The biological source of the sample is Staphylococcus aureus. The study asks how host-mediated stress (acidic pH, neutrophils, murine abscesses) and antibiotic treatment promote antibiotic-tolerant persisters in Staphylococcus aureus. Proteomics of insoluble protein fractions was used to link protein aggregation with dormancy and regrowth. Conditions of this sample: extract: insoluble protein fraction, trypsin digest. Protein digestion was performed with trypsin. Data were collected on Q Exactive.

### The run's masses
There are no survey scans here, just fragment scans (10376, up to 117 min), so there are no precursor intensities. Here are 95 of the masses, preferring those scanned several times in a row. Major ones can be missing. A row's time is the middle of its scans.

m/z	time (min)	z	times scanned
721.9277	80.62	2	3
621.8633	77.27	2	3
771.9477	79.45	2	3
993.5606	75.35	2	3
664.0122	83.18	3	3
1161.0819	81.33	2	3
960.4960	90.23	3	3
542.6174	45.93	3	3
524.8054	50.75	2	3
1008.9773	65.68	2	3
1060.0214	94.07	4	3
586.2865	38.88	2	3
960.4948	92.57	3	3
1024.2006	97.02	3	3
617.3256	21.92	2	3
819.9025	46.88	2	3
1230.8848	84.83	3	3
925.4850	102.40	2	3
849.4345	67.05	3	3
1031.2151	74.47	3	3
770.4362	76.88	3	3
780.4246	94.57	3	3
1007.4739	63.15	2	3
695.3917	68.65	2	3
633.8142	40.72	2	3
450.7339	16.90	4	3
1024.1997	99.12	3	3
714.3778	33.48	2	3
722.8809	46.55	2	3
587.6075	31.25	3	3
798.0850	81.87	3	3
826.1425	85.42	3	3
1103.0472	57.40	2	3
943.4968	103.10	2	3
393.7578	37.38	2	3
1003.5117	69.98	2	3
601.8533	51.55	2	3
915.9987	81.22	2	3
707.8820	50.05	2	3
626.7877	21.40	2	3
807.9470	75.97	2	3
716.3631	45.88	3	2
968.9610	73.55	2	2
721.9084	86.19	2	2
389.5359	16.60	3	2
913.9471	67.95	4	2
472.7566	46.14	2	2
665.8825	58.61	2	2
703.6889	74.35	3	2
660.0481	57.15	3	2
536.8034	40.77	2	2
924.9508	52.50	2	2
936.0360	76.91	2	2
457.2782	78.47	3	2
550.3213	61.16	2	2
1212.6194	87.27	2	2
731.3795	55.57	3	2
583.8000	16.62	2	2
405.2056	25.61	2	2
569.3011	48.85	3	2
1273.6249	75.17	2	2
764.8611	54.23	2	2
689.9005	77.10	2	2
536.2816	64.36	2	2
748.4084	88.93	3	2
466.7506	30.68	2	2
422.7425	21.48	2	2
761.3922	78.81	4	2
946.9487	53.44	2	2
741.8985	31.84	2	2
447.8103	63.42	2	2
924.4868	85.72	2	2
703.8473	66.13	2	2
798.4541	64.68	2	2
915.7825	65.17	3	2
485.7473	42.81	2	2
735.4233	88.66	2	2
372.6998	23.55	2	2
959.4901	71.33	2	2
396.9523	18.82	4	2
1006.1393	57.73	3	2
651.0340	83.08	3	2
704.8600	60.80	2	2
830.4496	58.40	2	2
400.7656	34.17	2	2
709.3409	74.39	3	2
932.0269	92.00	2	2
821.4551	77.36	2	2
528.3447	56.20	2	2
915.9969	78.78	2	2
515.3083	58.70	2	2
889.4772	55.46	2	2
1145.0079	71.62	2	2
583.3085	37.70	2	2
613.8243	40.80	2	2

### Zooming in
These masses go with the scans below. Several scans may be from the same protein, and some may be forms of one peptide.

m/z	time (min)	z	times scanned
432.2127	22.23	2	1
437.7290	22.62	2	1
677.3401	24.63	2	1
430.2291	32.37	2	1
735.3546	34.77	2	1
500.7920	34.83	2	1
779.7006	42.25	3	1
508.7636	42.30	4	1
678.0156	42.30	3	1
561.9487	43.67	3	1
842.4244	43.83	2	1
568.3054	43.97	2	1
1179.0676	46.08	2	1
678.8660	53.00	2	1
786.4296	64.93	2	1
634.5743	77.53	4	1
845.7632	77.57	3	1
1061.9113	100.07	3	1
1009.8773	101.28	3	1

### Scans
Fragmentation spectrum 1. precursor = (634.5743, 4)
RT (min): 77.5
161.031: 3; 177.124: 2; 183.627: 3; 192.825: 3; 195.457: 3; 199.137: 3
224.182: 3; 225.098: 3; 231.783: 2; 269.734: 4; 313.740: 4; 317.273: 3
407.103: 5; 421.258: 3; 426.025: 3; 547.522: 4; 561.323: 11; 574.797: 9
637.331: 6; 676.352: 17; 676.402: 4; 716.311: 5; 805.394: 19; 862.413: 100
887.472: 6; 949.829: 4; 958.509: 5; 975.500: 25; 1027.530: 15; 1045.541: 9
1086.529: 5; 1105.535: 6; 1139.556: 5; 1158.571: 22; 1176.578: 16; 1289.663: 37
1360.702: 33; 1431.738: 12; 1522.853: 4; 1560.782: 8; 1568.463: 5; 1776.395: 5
Peak annotations: 561.323 -> y(5), 676.352 -> y(6) +D, 805.394 -> y(7) +E, 862.413 -> y(8) +G, 975.500 -> y(9) +L, 225.098 -> b(2) +HS, 637.331 -> b(6), 887.472 -> b(8) +HL, 958.509 -> b(9) +A, 1045.541 -> b(10) +S, 1176.578 -> b(11) +M, 1289.663 -> b(12) +L, 1360.702 -> b(13) +A, 1431.738 -> b(14) +A, 1560.782 -> b(15) +E, 1086.529 -> y(10)-H2O, 1027.530 -> b(10)-H2O, 1158.571 -> b(11)-H2O, 421.258 -> int VAHL
Peptide call: HSIEVAHLASMLAAELGEDETLAK
Confidence: near certain, 99%
Source protein: Ribonuclease Y (rny, P67277)

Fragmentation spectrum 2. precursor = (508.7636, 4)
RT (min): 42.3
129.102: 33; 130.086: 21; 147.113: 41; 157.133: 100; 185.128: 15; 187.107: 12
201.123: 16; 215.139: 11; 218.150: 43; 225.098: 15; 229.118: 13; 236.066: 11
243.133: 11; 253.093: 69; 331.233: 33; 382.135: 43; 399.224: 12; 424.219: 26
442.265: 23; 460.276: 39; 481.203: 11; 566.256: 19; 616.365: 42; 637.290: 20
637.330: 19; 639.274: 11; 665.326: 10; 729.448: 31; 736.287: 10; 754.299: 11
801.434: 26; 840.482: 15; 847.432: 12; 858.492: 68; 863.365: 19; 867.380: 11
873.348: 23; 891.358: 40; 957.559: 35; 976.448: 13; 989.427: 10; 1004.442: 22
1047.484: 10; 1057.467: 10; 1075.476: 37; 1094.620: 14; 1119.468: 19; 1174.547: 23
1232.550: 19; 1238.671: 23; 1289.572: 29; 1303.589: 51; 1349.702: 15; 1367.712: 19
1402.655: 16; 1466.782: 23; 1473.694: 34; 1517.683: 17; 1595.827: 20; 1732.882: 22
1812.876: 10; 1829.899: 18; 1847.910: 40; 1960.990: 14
Peak annotations: 147.113 -> y(1) +K, 218.150 -> y(2) +A, 331.233 -> y(3) +L, 460.276 -> y(4) +E, 616.365 -> y(6) +GV, 729.448 -> y(7) +I, 858.492 -> y(8) +E, 957.559 -> y(9) +V, 1094.620 -> y(10) +H, 1238.671 -> y(12) +GS, 1367.712 -> y(13) +E, 1466.782 -> y(14) +V, 1595.827 -> y(15) +E, 1732.882 -> y(16) +H, 1847.910 -> y(17) +D, 1960.990 -> y(18) +I, 185.128 -> b(2) +AI, 566.256 -> b(5) +DHE, 665.326 -> b(6) +V, 1075.476 -> b(10), 1174.547 -> b(11) +V, 1303.589 -> b(12) +E, 1473.694 -> b(14) +IG, 129.102 -> y(1)-H2O, 130.086 -> y(1)-NH3, 201.123 -> y(2)-NH3, 442.265 -> y(4)-H2O, 840.482 -> y(8)-H2O, 1349.702 -> y(13)-H2O, 1829.899 -> y(17)-H2O, 1057.467 -> b(10)-H2O, 157.133 -> a(2), 637.330 -> a(6), 1047.484 -> a(10), 215.139 -> int EI-CO, 225.098 -> int SH, 229.118 -> int ID, 243.133 -> int EI, 253.093 -> int DH, 382.135 -> int DHE, 399.224 -> int VEIG, 481.203 -> int DHEV
Peptide call: AIDHEVEGSHVEIGVELAK
Confidence: near certain, 99%
Source protein: Ribonuclease Y (rny, P67277)

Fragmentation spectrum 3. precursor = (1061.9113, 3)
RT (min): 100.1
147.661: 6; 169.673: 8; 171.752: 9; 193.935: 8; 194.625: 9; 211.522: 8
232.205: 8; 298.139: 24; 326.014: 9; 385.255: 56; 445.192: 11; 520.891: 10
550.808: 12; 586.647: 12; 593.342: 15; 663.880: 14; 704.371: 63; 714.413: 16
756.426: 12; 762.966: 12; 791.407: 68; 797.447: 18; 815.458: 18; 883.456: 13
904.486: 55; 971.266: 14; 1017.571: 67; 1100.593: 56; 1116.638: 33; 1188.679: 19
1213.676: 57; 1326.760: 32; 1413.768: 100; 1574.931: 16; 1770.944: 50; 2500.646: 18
Peak annotations: 385.255 -> y(3) +PIR, 704.371 -> y(6) +GFD, 791.407 -> y(7) +S, 904.486 -> y(8) +L, 1017.571 -> y(9) +I, 1116.638 -> y(10) +V, 1413.768 -> y(13) +PEA, 714.413 -> b(6), 815.458 -> b(7) +T, 1100.593 -> b(10) +GID, 1213.676 -> b(11) +L, 1326.760 -> b(12) +I, 663.880 -> b(12)^2, 1770.944 -> b(16), 797.447 -> b(7)-H2O, 298.139 -> int PEA, 445.192 -> int IDDT
Peptide call: RTLETLTGIDLIIDDTPEAVILSGFDPIR
Confidence: very likely, 90%
Source protein: Ribonuclease Y (rny, P67277)

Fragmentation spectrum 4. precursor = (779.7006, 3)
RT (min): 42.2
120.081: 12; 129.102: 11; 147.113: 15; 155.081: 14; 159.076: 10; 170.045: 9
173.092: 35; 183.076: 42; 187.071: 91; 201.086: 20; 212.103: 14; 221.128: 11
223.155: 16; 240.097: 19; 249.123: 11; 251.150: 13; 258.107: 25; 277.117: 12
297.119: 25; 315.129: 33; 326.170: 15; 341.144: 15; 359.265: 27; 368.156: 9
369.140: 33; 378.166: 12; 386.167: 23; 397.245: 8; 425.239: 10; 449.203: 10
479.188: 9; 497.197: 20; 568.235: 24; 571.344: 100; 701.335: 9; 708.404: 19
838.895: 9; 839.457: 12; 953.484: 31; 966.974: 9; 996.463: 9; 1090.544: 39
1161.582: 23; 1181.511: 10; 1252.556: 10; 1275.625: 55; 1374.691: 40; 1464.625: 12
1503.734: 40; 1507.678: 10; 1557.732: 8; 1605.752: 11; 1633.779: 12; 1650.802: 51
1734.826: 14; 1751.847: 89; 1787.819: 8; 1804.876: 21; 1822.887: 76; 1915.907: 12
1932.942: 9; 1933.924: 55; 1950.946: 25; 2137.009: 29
Peak annotations: 147.113 -> y(1) +K, 359.265 -> y(3) +LV, 571.344 -> y(5) +PD, 708.404 -> y(6) +H, 953.484 -> y(8) +NM, 1090.544 -> y(9) +H, 1161.582 -> y(10) +A, 1275.625 -> y(11) +N, 1374.691 -> y(12) +V, 1503.734 -> y(13) +E, 1650.802 -> y(14) +F, 1751.847 -> y(15) +T, 1822.887 -> y(16) +A, 1950.946 -> y(17) +Q, 2137.009 -> y(19) +GE, 201.086 -> b(2) +EA, 258.107 -> b(3) +G, 129.102 -> y(1)-H2O, 1633.779 -> y(14)-NH3, 1734.826 -> y(15)-NH3, 1804.876 -> y(16)-H2O, 1932.942 -> y(17)-H2O, 1933.924 -> y(17)-NH3, 966.974 -> y(17)-H2O^2, 183.076 -> b(2)-H2O, 240.097 -> b(3)-H2O, 369.140 -> b(4)-H2O, 497.197 -> b(5)-H2O, 568.235 -> b(6)-H2O, 173.092 -> a(2), 159.076 -> int GE-CO, 187.071 -> int GE, 221.128 -> int TF-CO, 249.123 -> int TF, 277.117 -> int FE, 297.119 -> int GEQ-H2O, 315.129 -> int GEQ, 326.170 -> int PDL, 378.166 -> int TFE, 386.167 -> int AGEQ, 425.239 -> int PDLV, 449.203 -> int ATFE, 120.081 -> imm(F)
Peptide call: EAGEQATFEVNAHNMHPDLVK
Confidence: near certain, 99%
Source protein: Ribonuclease Y (rny, P67277)

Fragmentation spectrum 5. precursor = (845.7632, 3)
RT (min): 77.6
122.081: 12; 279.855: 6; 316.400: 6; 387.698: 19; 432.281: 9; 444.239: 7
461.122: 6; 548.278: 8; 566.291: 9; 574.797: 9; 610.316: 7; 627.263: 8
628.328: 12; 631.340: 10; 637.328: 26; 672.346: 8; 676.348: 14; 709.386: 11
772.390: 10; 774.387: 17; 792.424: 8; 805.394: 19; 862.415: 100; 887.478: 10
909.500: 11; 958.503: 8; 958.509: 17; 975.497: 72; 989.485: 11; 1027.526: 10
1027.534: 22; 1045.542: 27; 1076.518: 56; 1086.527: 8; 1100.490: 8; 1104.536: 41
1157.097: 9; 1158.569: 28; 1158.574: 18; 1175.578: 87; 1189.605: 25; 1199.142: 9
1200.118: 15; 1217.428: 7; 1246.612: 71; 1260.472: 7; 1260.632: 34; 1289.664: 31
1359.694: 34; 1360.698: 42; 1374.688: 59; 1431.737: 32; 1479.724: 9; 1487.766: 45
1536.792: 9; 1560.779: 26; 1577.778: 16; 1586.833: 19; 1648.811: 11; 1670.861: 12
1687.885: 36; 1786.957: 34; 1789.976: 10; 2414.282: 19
Same neutral mass as scan 1, in a different charge state and at about the same time. The peaks in common include that scan's b(12), b(13), b(14), b(15), y(6), y(7), y(8) and y(9).
Peak annotations: 432.281 -> y(4), 676.348 -> y(6) +DE, 805.394 -> y(7) +E, 862.415 -> y(8) +G, 975.497 -> y(9) +L, 1104.536 -> y(10) +E, 1175.578 -> y(11) +A, 1246.612 -> y(12) +A, 1359.694 -> y(13) +L, 1577.778 -> y(15) +SM, 1648.811 -> y(16) +A, 566.291 -> b(5), 637.328 -> b(6) +A, 774.387 -> b(7) +H, 387.698 -> b(7)^2, 887.478 -> b(8) +L, 444.239 -> b(8)^2, 958.509 -> b(9) +A, 1045.542 -> b(10) +S, 1289.664 -> b(12) +ML, 1360.698 -> b(13) +A, 1431.737 -> b(14) +A, 1560.779 -> b(15) +E, 1086.527 -> y(10)-H2O, 548.278 -> b(5)-H2O, 1027.534 -> b(10)-H2O, 1158.574 -> b(11)-H2O
Peptide call: HSIEVAHLASMLAAELGEDETLAK
Confidence: near certain, 99%
Source protein: Ribonuclease Y (rny, P67277)

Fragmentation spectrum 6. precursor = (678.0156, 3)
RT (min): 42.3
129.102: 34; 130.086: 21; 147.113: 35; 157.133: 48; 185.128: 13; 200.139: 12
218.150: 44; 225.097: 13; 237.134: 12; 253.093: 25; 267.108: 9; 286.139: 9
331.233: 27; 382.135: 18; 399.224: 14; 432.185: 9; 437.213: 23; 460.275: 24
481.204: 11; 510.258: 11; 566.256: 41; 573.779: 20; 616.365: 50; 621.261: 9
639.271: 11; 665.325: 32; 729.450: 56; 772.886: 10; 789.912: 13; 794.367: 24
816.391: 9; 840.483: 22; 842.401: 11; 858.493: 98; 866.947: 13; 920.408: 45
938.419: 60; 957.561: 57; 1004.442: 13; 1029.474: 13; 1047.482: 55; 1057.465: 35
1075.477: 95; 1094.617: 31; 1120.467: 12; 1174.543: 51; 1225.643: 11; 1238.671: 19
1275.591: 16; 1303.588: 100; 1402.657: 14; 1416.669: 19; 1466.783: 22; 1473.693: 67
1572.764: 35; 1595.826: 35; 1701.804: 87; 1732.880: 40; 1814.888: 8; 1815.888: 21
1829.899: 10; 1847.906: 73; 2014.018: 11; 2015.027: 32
The same neutral mass as scan 2, at another charge and at about the same time. Recurring here: that scan's y(8), y(9), y(10), y(12), y(14), y(15), y(16) and y(17).
Peak annotations: 147.113 -> y(1) +K, 218.150 -> y(2) +A, 331.233 -> y(3) +L, 460.275 -> y(4) +E, 616.365 -> y(6) +GV, 729.450 -> y(7) +I, 858.493 -> y(8) +E, 957.561 -> y(9) +V, 1094.617 -> y(10) +H, 1238.671 -> y(12) +GS, 1466.783 -> y(14) +VE, 1595.826 -> y(15) +E, 1732.880 -> y(16) +H, 866.947 -> y(16)^2, 1847.906 -> y(17) +D, 185.128 -> b(2) +AI, 437.213 -> b(4) +DH, 566.256 -> b(5) +E, 665.325 -> b(6) +V, 794.367 -> b(7) +E, 938.419 -> b(9) +GS, 1075.477 -> b(10) +H, 1174.543 -> b(11) +V, 1303.588 -> b(12) +E, 1416.669 -> b(13) +I, 1473.693 -> b(14) +G, 1572.764 -> b(15) +V, 1701.804 -> b(16) +E, 1814.888 -> b(17) +L, 129.102 -> y(1)-H2O, 130.086 -> y(1)-NH3, 200.139 -> y(2)-H2O, 840.483 -> y(8)-H2O, 1829.899 -> y(17)-H2O, 920.408 -> b(9)-H2O, 1057.465 -> b(10)-H2O, 842.401 -> b(16)-H2O^2, 157.133 -> a(2), 1047.482 -> a(10), 1275.591 -> a(12), 225.097 -> int SH, 237.134 -> int HV, 253.093 -> int DH, 267.108 -> int HE, 286.139 -> int VEG, 382.135 -> int DHE, 399.224 -> int VEIG, 481.204 -> int DHEV
Peptide call: AIDHEVEGSHVEIGVELAK
Confidence: near certain, 99%
Source protein: Ribonuclease Y (rny, P67277)

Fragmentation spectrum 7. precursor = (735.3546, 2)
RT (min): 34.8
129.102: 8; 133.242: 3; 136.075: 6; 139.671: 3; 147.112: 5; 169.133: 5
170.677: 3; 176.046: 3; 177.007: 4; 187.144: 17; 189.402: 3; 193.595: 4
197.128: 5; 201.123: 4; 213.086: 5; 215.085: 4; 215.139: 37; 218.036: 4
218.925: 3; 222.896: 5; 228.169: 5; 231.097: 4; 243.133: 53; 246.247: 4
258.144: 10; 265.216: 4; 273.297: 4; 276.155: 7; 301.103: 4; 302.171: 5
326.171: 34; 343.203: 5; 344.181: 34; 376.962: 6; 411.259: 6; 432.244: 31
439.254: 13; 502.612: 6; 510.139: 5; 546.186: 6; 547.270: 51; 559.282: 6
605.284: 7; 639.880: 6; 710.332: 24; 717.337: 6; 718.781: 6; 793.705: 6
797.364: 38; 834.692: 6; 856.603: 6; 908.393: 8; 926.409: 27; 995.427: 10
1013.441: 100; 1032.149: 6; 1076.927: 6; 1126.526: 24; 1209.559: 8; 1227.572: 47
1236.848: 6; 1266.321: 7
Peak annotations: 147.112 -> y(1) +K, 276.155 -> y(2) +E, 432.244 -> y(4) +GV, 547.270 -> y(5) +D, 710.332 -> y(6) +Y, 797.364 -> y(7) +S, 926.409 -> y(8) +E, 1013.441 -> y(9) +S, 1126.526 -> y(10) +L, 1227.572 -> y(11) +T, 243.133 -> b(2) +LE, 344.181 -> b(3) +T, 129.102 -> y(1)-H2O, 258.144 -> y(2)-H2O, 908.393 -> y(8)-H2O, 995.427 -> y(9)-H2O, 1209.559 -> y(11)-H2O, 605.284 -> y(11)-H2O^2, 326.171 -> b(3)-H2O, 439.254 -> b(4)-H2O, 215.139 -> a(2), 201.123 -> int LS, 213.086 -> int ET-H2O, 231.097 -> int ET, 302.171 -> int TLS, 136.075 -> imm(Y)
Peptide call: LETLSESYDGVEK
Confidence: near certain, 99%
Source protein: Ribonuclease Y (rny, P67277)

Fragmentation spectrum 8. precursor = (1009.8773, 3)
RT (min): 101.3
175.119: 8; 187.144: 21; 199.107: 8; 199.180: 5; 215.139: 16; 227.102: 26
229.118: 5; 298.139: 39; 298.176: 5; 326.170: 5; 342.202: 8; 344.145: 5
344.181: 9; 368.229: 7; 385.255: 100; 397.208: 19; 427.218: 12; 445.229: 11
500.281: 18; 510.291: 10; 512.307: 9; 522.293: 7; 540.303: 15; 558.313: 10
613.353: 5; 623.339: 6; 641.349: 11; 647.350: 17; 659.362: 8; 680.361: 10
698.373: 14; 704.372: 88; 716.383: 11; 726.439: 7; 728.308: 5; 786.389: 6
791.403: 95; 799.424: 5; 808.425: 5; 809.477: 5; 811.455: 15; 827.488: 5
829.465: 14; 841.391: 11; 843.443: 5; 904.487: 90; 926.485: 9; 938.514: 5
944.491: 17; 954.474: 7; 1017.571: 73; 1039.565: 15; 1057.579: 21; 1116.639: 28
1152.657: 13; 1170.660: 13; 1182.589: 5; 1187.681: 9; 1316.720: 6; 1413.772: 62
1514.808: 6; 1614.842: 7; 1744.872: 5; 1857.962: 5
Against scan 3, this peptide measures about 156.10 Da lighter. The peaks in common include that scan's y(3), y(6), y(7), y(8), y(9), y(10) and y(13). Shifted by that mass: that scan's b(6) to 558.313 (b(5) here), b(7) to 659.362 (b(6) here), b(10) to 944.491 (b(9) here), b(11) to 1057.579 (b(10) here), b(12) to 1170.660 (b(11) here).
Peak annotations: 175.119 -> y(1) +R, 385.255 -> y(3) +PI, 500.281 -> y(4) +D, 647.350 -> y(5) +F, 704.372 -> y(6) +G, 791.403 -> y(7) +S, 904.487 -> y(8) +L, 1017.571 -> y(9) +I, 1116.639 -> y(10) +V, 1187.681 -> y(11) +A, 1316.720 -> y(12) +E, 1413.772 -> y(13) +P, 1514.808 -> y(14) +T, 1744.872 -> y(16) +DD, 1857.962 -> y(17) +I, 215.139 -> b(2) +TL, 344.181 -> b(3) +E, 445.229 -> b(4) +T, 558.313 -> b(5) +L, 659.362 -> b(6) +T, 716.383 -> b(7) +G, 829.465 -> b(8) +I, 944.491 -> b(9) +D, 1057.579 -> b(10) +L, 1170.660 -> b(11) +I, 1614.842 -> b(15), 368.229 -> y(3)-NH3, 326.170 -> b(3)-H2O, 427.218 -> b(4)-H2O, 540.303 -> b(5)-H2O, 641.349 -> b(6)-H2O, 698.373 -> b(7)-H2O, 811.455 -> b(8)-H2O, 926.485 -> b(9)-H2O, 1039.565 -> b(10)-H2O, 1152.657 -> b(11)-H2O, 187.144 -> a(2), 199.107 -> int TP, 227.102 -> int PE, 229.118 -> int ID, 298.139 -> int PEA, 342.202 -> int IDL, 344.145 -> int IDD, 397.208 -> int PEAV, 510.291 -> int PEAVI
Peptide call: TLETLTGIDLIIDDTPEAVILSGFDPIR
Confidence: near certain, 99%
Source protein: Ribonuclease Y (rny, P67277)

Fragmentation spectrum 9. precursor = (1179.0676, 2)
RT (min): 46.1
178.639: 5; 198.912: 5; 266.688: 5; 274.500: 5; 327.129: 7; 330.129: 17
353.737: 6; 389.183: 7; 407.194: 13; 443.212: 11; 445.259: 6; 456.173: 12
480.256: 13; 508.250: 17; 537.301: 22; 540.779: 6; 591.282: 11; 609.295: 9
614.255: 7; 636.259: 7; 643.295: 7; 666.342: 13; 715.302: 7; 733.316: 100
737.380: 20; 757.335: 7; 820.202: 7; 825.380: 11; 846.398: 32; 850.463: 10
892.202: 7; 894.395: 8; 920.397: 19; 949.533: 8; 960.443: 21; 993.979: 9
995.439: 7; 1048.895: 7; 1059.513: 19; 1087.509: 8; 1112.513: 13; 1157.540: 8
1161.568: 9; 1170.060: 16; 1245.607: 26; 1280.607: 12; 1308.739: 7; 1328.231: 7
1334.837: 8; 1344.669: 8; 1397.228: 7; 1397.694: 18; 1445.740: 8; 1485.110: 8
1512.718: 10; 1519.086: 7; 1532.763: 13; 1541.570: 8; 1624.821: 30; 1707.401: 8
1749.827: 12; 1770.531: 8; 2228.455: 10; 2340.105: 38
Peak annotations: 407.194 -> y(3) +EMK, 636.259 -> y(5) +ND, 733.316 -> y(6) +P, 846.398 -> y(7) +L, 960.443 -> y(8) +N, 1059.513 -> y(9) +V, 1245.607 -> y(11) +SV, 1344.669 -> y(12) +V, 1445.740 -> y(13) +T, 1532.763 -> y(14) +S, 993.979 -> y(18)^2, 508.250 -> b(5), 609.295 -> b(6) +T, 825.380 -> b(8) +SE, 1112.513 -> b(11) +STV, 1397.694 -> b(14) +SVV, 1624.821 -> b(16) +NL, 389.183 -> y(3)-H2O, 715.302 -> y(6)-H2O, 591.282 -> b(6)-H2O, 894.395 -> b(9)-H2O, 995.439 -> b(10)-H2O, 1280.607 -> b(13)-H2O, 480.256 -> a(5), 1170.060 -> precursor-H2O^2, 327.129 -> int PND, 456.173 -> int PNDE
Peptide call: LAADHTSESTVSVVNLPNDEMK
Confidence: near certain, 99%
Source protein: Ribonuclease Y (rny, P67277)

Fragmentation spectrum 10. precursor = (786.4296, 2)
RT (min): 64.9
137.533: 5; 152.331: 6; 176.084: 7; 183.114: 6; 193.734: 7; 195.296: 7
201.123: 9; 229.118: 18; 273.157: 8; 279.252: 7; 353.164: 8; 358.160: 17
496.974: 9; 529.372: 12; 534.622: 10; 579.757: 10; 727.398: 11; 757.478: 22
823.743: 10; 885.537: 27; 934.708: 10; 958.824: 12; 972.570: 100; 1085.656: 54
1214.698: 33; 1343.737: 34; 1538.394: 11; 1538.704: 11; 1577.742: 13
Peak annotations: 529.372 -> y(5), 757.478 -> y(7) +DI, 885.537 -> y(8) +Q, 972.570 -> y(9) +S, 1085.656 -> y(10) +L, 1214.698 -> y(11) +E, 1343.737 -> y(12) +E, 229.118 -> b(2) +VE, 358.160 -> b(3) +E, 201.123 -> a(2)
Peptide call: VEEELSQDIAVLVK
Confidence: near certain, 99%
Source protein: Ribonuclease Y (rny, P67277)

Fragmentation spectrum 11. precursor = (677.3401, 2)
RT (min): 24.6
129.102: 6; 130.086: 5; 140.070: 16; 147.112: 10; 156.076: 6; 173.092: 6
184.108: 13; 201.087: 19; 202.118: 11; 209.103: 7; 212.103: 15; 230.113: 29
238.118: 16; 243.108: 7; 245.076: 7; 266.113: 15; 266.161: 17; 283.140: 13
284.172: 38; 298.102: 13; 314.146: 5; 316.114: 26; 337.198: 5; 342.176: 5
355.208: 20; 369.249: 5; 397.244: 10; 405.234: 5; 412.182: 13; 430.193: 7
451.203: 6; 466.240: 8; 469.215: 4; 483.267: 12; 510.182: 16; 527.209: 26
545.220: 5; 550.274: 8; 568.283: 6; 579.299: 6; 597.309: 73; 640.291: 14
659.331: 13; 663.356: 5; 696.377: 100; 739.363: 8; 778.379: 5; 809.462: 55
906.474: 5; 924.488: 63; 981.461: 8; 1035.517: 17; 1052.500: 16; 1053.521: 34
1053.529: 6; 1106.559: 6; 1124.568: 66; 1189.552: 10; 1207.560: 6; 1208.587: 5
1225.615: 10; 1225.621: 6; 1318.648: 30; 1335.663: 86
Peak annotations: 147.112 -> y(1) +K, 284.172 -> y(2) +H, 355.208 -> y(3) +A, 483.267 -> y(4) +Q, 597.309 -> y(5) +N, 696.377 -> y(6) +V, 809.462 -> y(7) +I, 405.234 -> y(7)^2, 924.488 -> y(8) +D, 1053.529 -> y(9) +E, 1124.568 -> y(10) +A, 1225.615 -> y(11) +T, 230.113 -> b(2) +QT, 430.193 -> b(4) +AE, 545.220 -> b(5) +D, 1207.560 -> b(11), 129.102 -> y(1)-H2O, 130.086 -> y(1)-NH3, 266.161 -> y(2)-H2O, 337.198 -> y(3)-H2O, 466.240 -> y(4)-NH3, 906.474 -> y(8)-H2O, 1035.517 -> y(9)-H2O, 1106.559 -> y(10)-H2O, 1208.587 -> y(11)-NH3, 212.103 -> b(2)-H2O, 283.140 -> b(3)-H2O, 412.182 -> b(4)-H2O, 527.209 -> b(5)-H2O, 640.291 -> b(6)-H2O, 739.363 -> b(7)-H2O, 981.461 -> b(9)-H2O, 1052.500 -> b(10)-H2O, 1189.552 -> b(11)-H2O, 202.118 -> a(2), 173.092 -> int TA, 201.087 -> int AE, 209.103 -> int AH, 243.108 -> int NQ, 245.076 -> int ED, 298.102 -> int AED-H2O, 314.146 -> int NQA, 316.114 -> int AED, 342.176 -> int VNQ, 451.203 -> int NQAH
Peptide call: QTAEDIVNQAHK
Confidence: near certain, 99%
Source protein: Ribonuclease Y (rny, P67277)

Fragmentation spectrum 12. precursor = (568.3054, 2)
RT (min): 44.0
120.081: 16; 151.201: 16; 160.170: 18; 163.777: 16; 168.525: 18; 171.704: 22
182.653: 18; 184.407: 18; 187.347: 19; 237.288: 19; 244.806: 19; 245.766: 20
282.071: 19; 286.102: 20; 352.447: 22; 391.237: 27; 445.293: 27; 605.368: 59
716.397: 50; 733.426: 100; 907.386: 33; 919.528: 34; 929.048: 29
Peak annotations: 391.237 -> y(3) +IMK, 605.368 -> y(5) +TL, 733.426 -> y(6) +Q, 919.528 -> y(8) +SV, 716.397 -> y(6)-NH3, 286.102 -> b(3)-H2O
Peptide call: ESSVQTLIMK
Confidence: very likely, 90%
Source protein: Ribonuclease Y (rny, P67277)

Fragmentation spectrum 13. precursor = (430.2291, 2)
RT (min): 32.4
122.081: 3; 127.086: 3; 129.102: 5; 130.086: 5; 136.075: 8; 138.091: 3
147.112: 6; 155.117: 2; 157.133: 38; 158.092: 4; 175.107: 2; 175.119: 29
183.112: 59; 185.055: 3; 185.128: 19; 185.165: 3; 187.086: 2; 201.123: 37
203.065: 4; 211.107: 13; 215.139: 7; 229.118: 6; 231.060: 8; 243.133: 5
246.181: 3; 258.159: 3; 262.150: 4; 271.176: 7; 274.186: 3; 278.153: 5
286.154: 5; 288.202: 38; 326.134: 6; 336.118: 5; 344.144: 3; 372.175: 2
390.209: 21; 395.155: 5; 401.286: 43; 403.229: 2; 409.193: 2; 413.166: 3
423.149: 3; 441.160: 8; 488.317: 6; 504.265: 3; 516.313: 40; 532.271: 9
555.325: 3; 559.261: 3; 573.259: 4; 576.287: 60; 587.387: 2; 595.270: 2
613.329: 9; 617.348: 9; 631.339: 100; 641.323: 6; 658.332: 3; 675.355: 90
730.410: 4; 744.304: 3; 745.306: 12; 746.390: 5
Peak annotations: 175.119 -> y(1) +R, 288.202 -> y(2) +I, 401.286 -> y(3) +I, 516.313 -> y(4) +D, 631.339 -> y(5) +D, 730.410 -> y(6) +V, 229.118 -> b(2) +EV, 344.144 -> b(3) +D, 158.092 -> y(1)-NH3, 271.176 -> y(2)-NH3, 613.329 -> y(5)-H2O, 211.107 -> b(2)-H2O, 326.134 -> b(3)-H2O, 441.160 -> b(4)-H2O, 201.123 -> a(2), 203.065 -> int DD-CO, 231.060 -> int DD
Peptide call: EVDDIIR
Confidence: near certain, 99%
Source protein: Ribonuclease Y (rny, P67277)

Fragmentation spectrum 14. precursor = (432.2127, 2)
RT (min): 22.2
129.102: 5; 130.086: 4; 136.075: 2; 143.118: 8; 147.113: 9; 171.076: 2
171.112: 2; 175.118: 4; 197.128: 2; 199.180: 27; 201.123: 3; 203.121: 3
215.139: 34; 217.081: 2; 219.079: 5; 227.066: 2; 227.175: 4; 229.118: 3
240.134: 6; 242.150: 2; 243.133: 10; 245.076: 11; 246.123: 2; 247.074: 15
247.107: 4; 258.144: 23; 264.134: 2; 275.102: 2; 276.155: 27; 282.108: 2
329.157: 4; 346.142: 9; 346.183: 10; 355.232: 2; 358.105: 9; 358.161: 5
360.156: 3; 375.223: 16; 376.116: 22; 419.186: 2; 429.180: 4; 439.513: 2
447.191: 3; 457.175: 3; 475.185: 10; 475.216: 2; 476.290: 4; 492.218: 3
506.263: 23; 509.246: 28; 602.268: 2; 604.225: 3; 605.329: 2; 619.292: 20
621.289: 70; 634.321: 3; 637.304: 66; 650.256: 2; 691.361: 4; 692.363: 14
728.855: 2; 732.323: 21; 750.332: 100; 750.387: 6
Peak annotations: 147.113 -> y(1) +K, 276.155 -> y(2) +E, 375.223 -> y(3) +V, 506.263 -> y(4) +M, 621.289 -> y(5) +D, 750.332 -> y(6) +E, 243.133 -> b(2) +IE, 358.161 -> b(3) +D, 129.102 -> y(1)-H2O, 130.086 -> y(1)-NH3, 258.144 -> y(2)-H2O, 732.323 -> y(6)-H2O, 215.139 -> a(2), 201.123 -> int VE-CO, 217.081 -> int ED-CO, 219.079 -> int DM-CO, 227.066 -> int ED-H2O, 229.118 -> int VE, 245.076 -> int ED, 247.074 -> int DM, 346.142 -> int DMV, 358.105 -> int EDM-H2O, 360.156 -> int MVE, 376.116 -> int EDM, 475.185 -> int EDMV
Peptide call: IEDMVEK
Confidence: near certain, 99%
Source protein: Ribonuclease Y (rny, P67277)
Probable second peptide in the scan: LIQYGNR (2+, m/z 432.24): 175.118 -> y(1), 227.175 -> b(2), 346.183 -> y(3), 355.232 -> b(3), 509.246 -> y(4), 637.304 -> y(5), 750.387 -> y(6)

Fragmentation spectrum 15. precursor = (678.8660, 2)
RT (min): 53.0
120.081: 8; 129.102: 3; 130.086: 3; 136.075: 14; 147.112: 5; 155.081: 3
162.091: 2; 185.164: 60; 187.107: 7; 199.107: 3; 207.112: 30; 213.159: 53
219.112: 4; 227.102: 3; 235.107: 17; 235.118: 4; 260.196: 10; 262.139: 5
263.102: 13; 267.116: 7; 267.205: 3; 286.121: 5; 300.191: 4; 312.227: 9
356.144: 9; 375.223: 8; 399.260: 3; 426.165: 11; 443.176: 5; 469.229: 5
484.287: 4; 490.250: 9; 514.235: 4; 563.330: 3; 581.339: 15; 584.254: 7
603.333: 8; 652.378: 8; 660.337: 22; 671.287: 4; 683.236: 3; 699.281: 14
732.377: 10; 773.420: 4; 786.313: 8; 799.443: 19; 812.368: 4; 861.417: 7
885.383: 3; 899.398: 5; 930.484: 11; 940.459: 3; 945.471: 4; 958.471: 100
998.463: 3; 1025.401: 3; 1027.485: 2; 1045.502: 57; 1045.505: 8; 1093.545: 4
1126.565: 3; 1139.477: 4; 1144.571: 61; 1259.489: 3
Peak annotations: 147.112 -> y(1) +K, 260.196 -> y(2) +L, 375.223 -> y(3) +D, 490.250 -> y(4) +D, 603.333 -> y(5) +I, 732.377 -> y(6) +E, 861.417 -> y(7) +E, 958.471 -> y(8) +P, 1045.505 -> y(9) +S, 1144.571 -> y(10) +V, 213.159 -> b(2) +VI, 312.227 -> b(3) +V, 399.260 -> b(4) +S, 129.102 -> y(1)-H2O, 130.086 -> y(1)-NH3, 940.459 -> y(8)-H2O, 1027.485 -> y(9)-H2O, 1126.565 -> y(10)-H2O, 185.164 -> a(2), 187.107 -> int VS, 199.107 -> int PE-CO, 227.102 -> int PE, 300.191 -> int IVS, 356.144 -> int PEE, 443.176 -> int SPEE, 469.229 -> int PEEI, 584.254 -> int PEEID, 699.281 -> int PEEIDD
Peptide call: VIVSPEEIDDLK
Confidence: near certain, 99%
Source protein: Ribonuclease Y (rny, P67277)

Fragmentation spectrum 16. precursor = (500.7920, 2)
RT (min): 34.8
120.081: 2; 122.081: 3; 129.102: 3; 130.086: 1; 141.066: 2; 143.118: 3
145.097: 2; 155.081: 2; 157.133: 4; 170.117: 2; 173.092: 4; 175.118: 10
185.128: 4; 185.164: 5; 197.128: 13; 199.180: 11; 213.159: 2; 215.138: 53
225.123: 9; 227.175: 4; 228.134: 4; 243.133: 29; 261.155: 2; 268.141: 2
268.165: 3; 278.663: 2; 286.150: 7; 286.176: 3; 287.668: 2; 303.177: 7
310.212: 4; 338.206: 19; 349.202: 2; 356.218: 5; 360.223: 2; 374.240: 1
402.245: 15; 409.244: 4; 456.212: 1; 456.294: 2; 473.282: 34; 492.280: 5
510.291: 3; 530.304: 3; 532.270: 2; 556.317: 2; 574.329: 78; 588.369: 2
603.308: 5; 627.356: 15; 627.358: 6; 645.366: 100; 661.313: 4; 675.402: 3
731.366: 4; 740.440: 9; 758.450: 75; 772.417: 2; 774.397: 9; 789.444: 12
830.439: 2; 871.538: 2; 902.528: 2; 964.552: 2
Peak annotations: 175.118 -> y(1) +R, 303.177 -> y(2) +Q, 402.245 -> y(3) +V, 473.282 -> y(4) +A, 574.329 -> y(5) +T, 287.668 -> y(5)^2, 645.366 -> y(6) +A, 758.450 -> y(7) +L, 871.538 -> y(8) +L, 243.133 -> b(2) +EL, 356.218 -> b(3) +L, 286.150 -> y(2)-NH3, 556.317 -> y(5)-H2O, 278.663 -> y(5)-H2O^2, 627.358 -> y(6)-H2O, 740.440 -> y(7)-H2O, 225.123 -> b(2)-H2O, 338.206 -> b(3)-H2O, 409.244 -> b(4)-H2O, 510.291 -> b(5)-H2O, 215.138 -> a(2), 492.280 -> precursor-NH3^2, 145.097 -> int AT-CO, 155.081 -> int AT-H2O, 157.133 -> int LA-CO, 173.092 -> int AT, 185.128 -> int LA, 199.180 -> int LL-CO, 227.175 -> int LL, 228.134 -> int VQ, 268.165 -> int LAT-H2O, 286.176 -> int LAT
Peptide call: ELLATAVQR
Confidence: near certain, 99%
Source protein: Ribonuclease Y (rny, P67277)

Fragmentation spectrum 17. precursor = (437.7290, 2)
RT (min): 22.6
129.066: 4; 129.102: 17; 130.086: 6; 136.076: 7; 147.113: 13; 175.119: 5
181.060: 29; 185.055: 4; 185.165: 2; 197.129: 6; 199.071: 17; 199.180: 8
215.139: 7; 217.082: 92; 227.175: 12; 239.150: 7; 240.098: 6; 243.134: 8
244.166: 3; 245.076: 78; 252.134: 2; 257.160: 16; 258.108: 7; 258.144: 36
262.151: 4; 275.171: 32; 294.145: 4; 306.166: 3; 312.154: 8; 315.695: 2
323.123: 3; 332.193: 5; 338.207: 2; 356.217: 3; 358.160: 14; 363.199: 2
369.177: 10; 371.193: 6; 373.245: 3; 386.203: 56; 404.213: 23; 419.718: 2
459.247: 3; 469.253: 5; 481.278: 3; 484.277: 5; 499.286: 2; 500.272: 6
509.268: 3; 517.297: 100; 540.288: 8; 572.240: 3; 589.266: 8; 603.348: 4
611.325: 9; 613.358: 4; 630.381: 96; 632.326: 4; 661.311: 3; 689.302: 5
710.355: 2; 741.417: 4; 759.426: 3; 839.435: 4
Peak annotations: 147.113 -> y(1) +K, 275.171 -> y(2) +Q, 404.213 -> y(3) +E, 517.297 -> y(4) +L, 630.381 -> y(5) +I, 315.695 -> y(5)^2, 759.426 -> y(6) +E, 245.076 -> b(2) +DE, 358.160 -> b(3) +I, 129.102 -> y(1)-H2O, 130.086 -> y(1)-NH3, 257.160 -> y(2)-H2O, 258.144 -> y(2)-NH3, 386.203 -> y(3)-H2O, 499.286 -> y(4)-H2O, 500.272 -> y(4)-NH3, 613.358 -> y(5)-NH3, 741.417 -> y(6)-H2O, 217.082 -> a(2), 199.180 -> int IL-CO, 215.139 -> int EI-CO, 227.175 -> int IL, 240.098 -> int EQ-H2O, 243.134 -> int EI, 258.108 -> int EQ, 338.207 -> int EIL-H2O, 356.217 -> int EIL, 371.193 -> int LEQ, 484.277 -> int ILEQ
Peptide call: DEILEQK
Confidence: near certain, 99%
Source protein: Ribonuclease Y (rny, P67277)

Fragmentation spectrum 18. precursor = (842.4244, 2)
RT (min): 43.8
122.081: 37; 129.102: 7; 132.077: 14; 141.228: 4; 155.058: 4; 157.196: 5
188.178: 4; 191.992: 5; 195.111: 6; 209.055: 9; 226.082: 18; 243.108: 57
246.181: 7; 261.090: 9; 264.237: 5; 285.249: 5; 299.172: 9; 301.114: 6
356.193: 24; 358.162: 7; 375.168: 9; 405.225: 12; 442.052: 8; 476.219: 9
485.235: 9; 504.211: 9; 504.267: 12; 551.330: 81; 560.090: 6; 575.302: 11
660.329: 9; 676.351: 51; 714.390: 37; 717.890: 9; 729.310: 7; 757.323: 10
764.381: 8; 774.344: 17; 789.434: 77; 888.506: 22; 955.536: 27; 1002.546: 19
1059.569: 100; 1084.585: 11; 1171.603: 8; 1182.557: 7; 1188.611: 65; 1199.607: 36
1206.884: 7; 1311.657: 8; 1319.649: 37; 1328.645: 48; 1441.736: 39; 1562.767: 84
Peak annotations: 551.330 -> y(5), 714.390 -> y(6) +Y, 955.536 -> y(8) +LQ, 1084.585 -> y(9) +E, 1199.607 -> y(10) +D, 1328.645 -> y(11) +E, 1441.736 -> y(12) +I, 243.108 -> b(2) +NQ, 356.193 -> b(3) +I, 485.235 -> b(4) +E, 729.310 -> b(6) +DE, 129.102 -> y(1)-H2O, 226.082 -> b(2)-NH3, 358.162 -> int IED, 405.225 -> int PGHI
Peptide call: NQIEDELQYPGHIK
Confidence: near certain, 99%
Source protein: Ribonuclease Y (rny, P67277)

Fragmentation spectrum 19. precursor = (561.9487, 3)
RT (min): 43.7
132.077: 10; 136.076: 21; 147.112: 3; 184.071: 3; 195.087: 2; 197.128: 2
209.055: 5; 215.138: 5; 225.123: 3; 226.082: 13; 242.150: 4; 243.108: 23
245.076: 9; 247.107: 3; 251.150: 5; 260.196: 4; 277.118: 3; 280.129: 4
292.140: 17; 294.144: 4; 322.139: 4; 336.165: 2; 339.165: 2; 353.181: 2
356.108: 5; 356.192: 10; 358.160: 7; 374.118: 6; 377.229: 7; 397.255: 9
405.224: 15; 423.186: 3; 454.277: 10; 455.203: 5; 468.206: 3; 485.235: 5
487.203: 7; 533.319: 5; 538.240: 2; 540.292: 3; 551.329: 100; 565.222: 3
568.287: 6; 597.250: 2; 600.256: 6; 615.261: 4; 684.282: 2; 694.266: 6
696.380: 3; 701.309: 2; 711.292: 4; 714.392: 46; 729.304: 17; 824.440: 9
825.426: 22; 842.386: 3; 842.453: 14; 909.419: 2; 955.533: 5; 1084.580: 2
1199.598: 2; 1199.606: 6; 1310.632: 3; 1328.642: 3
Same neutral mass as scan 18, in a different charge state and at about the same time. Shared peaks include that scan's b(4), b(6), y(5), y(6), y(8), y(9), y(10) and y(11).
Peak annotations: 147.112 -> y(1) +K, 260.196 -> y(2) +I, 397.255 -> y(3) +H, 454.277 -> y(4) +G, 551.329 -> y(5) +P, 714.392 -> y(6) +Y, 842.453 -> y(7) +Q, 955.533 -> y(8) +L, 1084.580 -> y(9) +E, 1199.606 -> y(10) +D, 1328.642 -> y(11) +E, 243.108 -> b(2) +NQ, 356.192 -> b(3) +I, 485.235 -> b(4) +E, 600.256 -> b(5) +D, 729.304 -> b(6) +E, 842.386 -> b(7) +L, 825.426 -> y(7)-NH3, 1310.632 -> y(11)-H2O, 226.082 -> b(2)-NH3, 339.165 -> b(3)-NH3, 468.206 -> b(4)-NH3, 711.292 -> b(6)-H2O, 701.309 -> a(6), 195.087 -> int GH, 242.150 -> int QI, 245.076 -> int ED, 251.150 -> int HI, 292.140 -> int PGH, 356.108 -> int EDE-H2O, 358.160 -> int IED, 374.118 -> int EDE, 405.224 -> int PGHI, 455.203 -> int YPGH, 487.203 -> int IEDE, 136.076 -> imm(Y)
Peptide call: NQIEDELQYPGHIK
Confidence: near certain, 99%
Source protein: Ribonuclease Y (rny, P67277)

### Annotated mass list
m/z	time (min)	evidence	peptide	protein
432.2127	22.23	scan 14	IEDMVEK	rny
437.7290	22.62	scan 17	DEILEQK	rny
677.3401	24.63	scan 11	QTAEDIVNQAHK	rny
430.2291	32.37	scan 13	EVDDIIR	rny
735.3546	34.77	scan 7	LETLSESYDGVEK	rny
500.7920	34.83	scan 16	ELLATAVQR	rny
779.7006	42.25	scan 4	EAGEQATFEVNAHNMHPDLVK	rny
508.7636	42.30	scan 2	AIDHEVEGSHVEIGVELAK	rny
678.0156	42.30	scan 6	AIDHEVEGSHVEIGVELAK	rny
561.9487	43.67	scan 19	NQIEDELQYPGHIK	rny
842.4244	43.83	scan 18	NQIEDELQYPGHIK	rny
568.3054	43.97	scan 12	ESSVQTLIMK	rny
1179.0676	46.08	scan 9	LAADHTSESTVSVVNLPNDEMK	rny
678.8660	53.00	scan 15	VIVSPEEIDDLK	rny
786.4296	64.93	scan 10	VEEELSQDIAVLVK	rny
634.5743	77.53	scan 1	HSIEVAHLASMLAAELGEDETLAK	rny
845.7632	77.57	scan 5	HSIEVAHLASMLAAELGEDETLAK	rny
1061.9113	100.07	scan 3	RTLETLTGIDLIIDDTPEAVILSGFDPIR	rny
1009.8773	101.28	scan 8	TLETLTGIDLIIDDTPEAVILSGFDPIR	rny

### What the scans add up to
- Scans 1, 2, 3, 4, 5, 6, 7, 8, 9, 10, 11, 12, 13, 14, 15, 16, 17, 18 and 19: 16 peptides of Ribonuclease Y (rny, P67277). These scans cover residues 37-48, 108-114, 129-138, 162-175, 191-221, 233-261, 283-289, 293-320, 338-361, 372-390, 447-459, 471-482 and 492-505 of its 519 residues.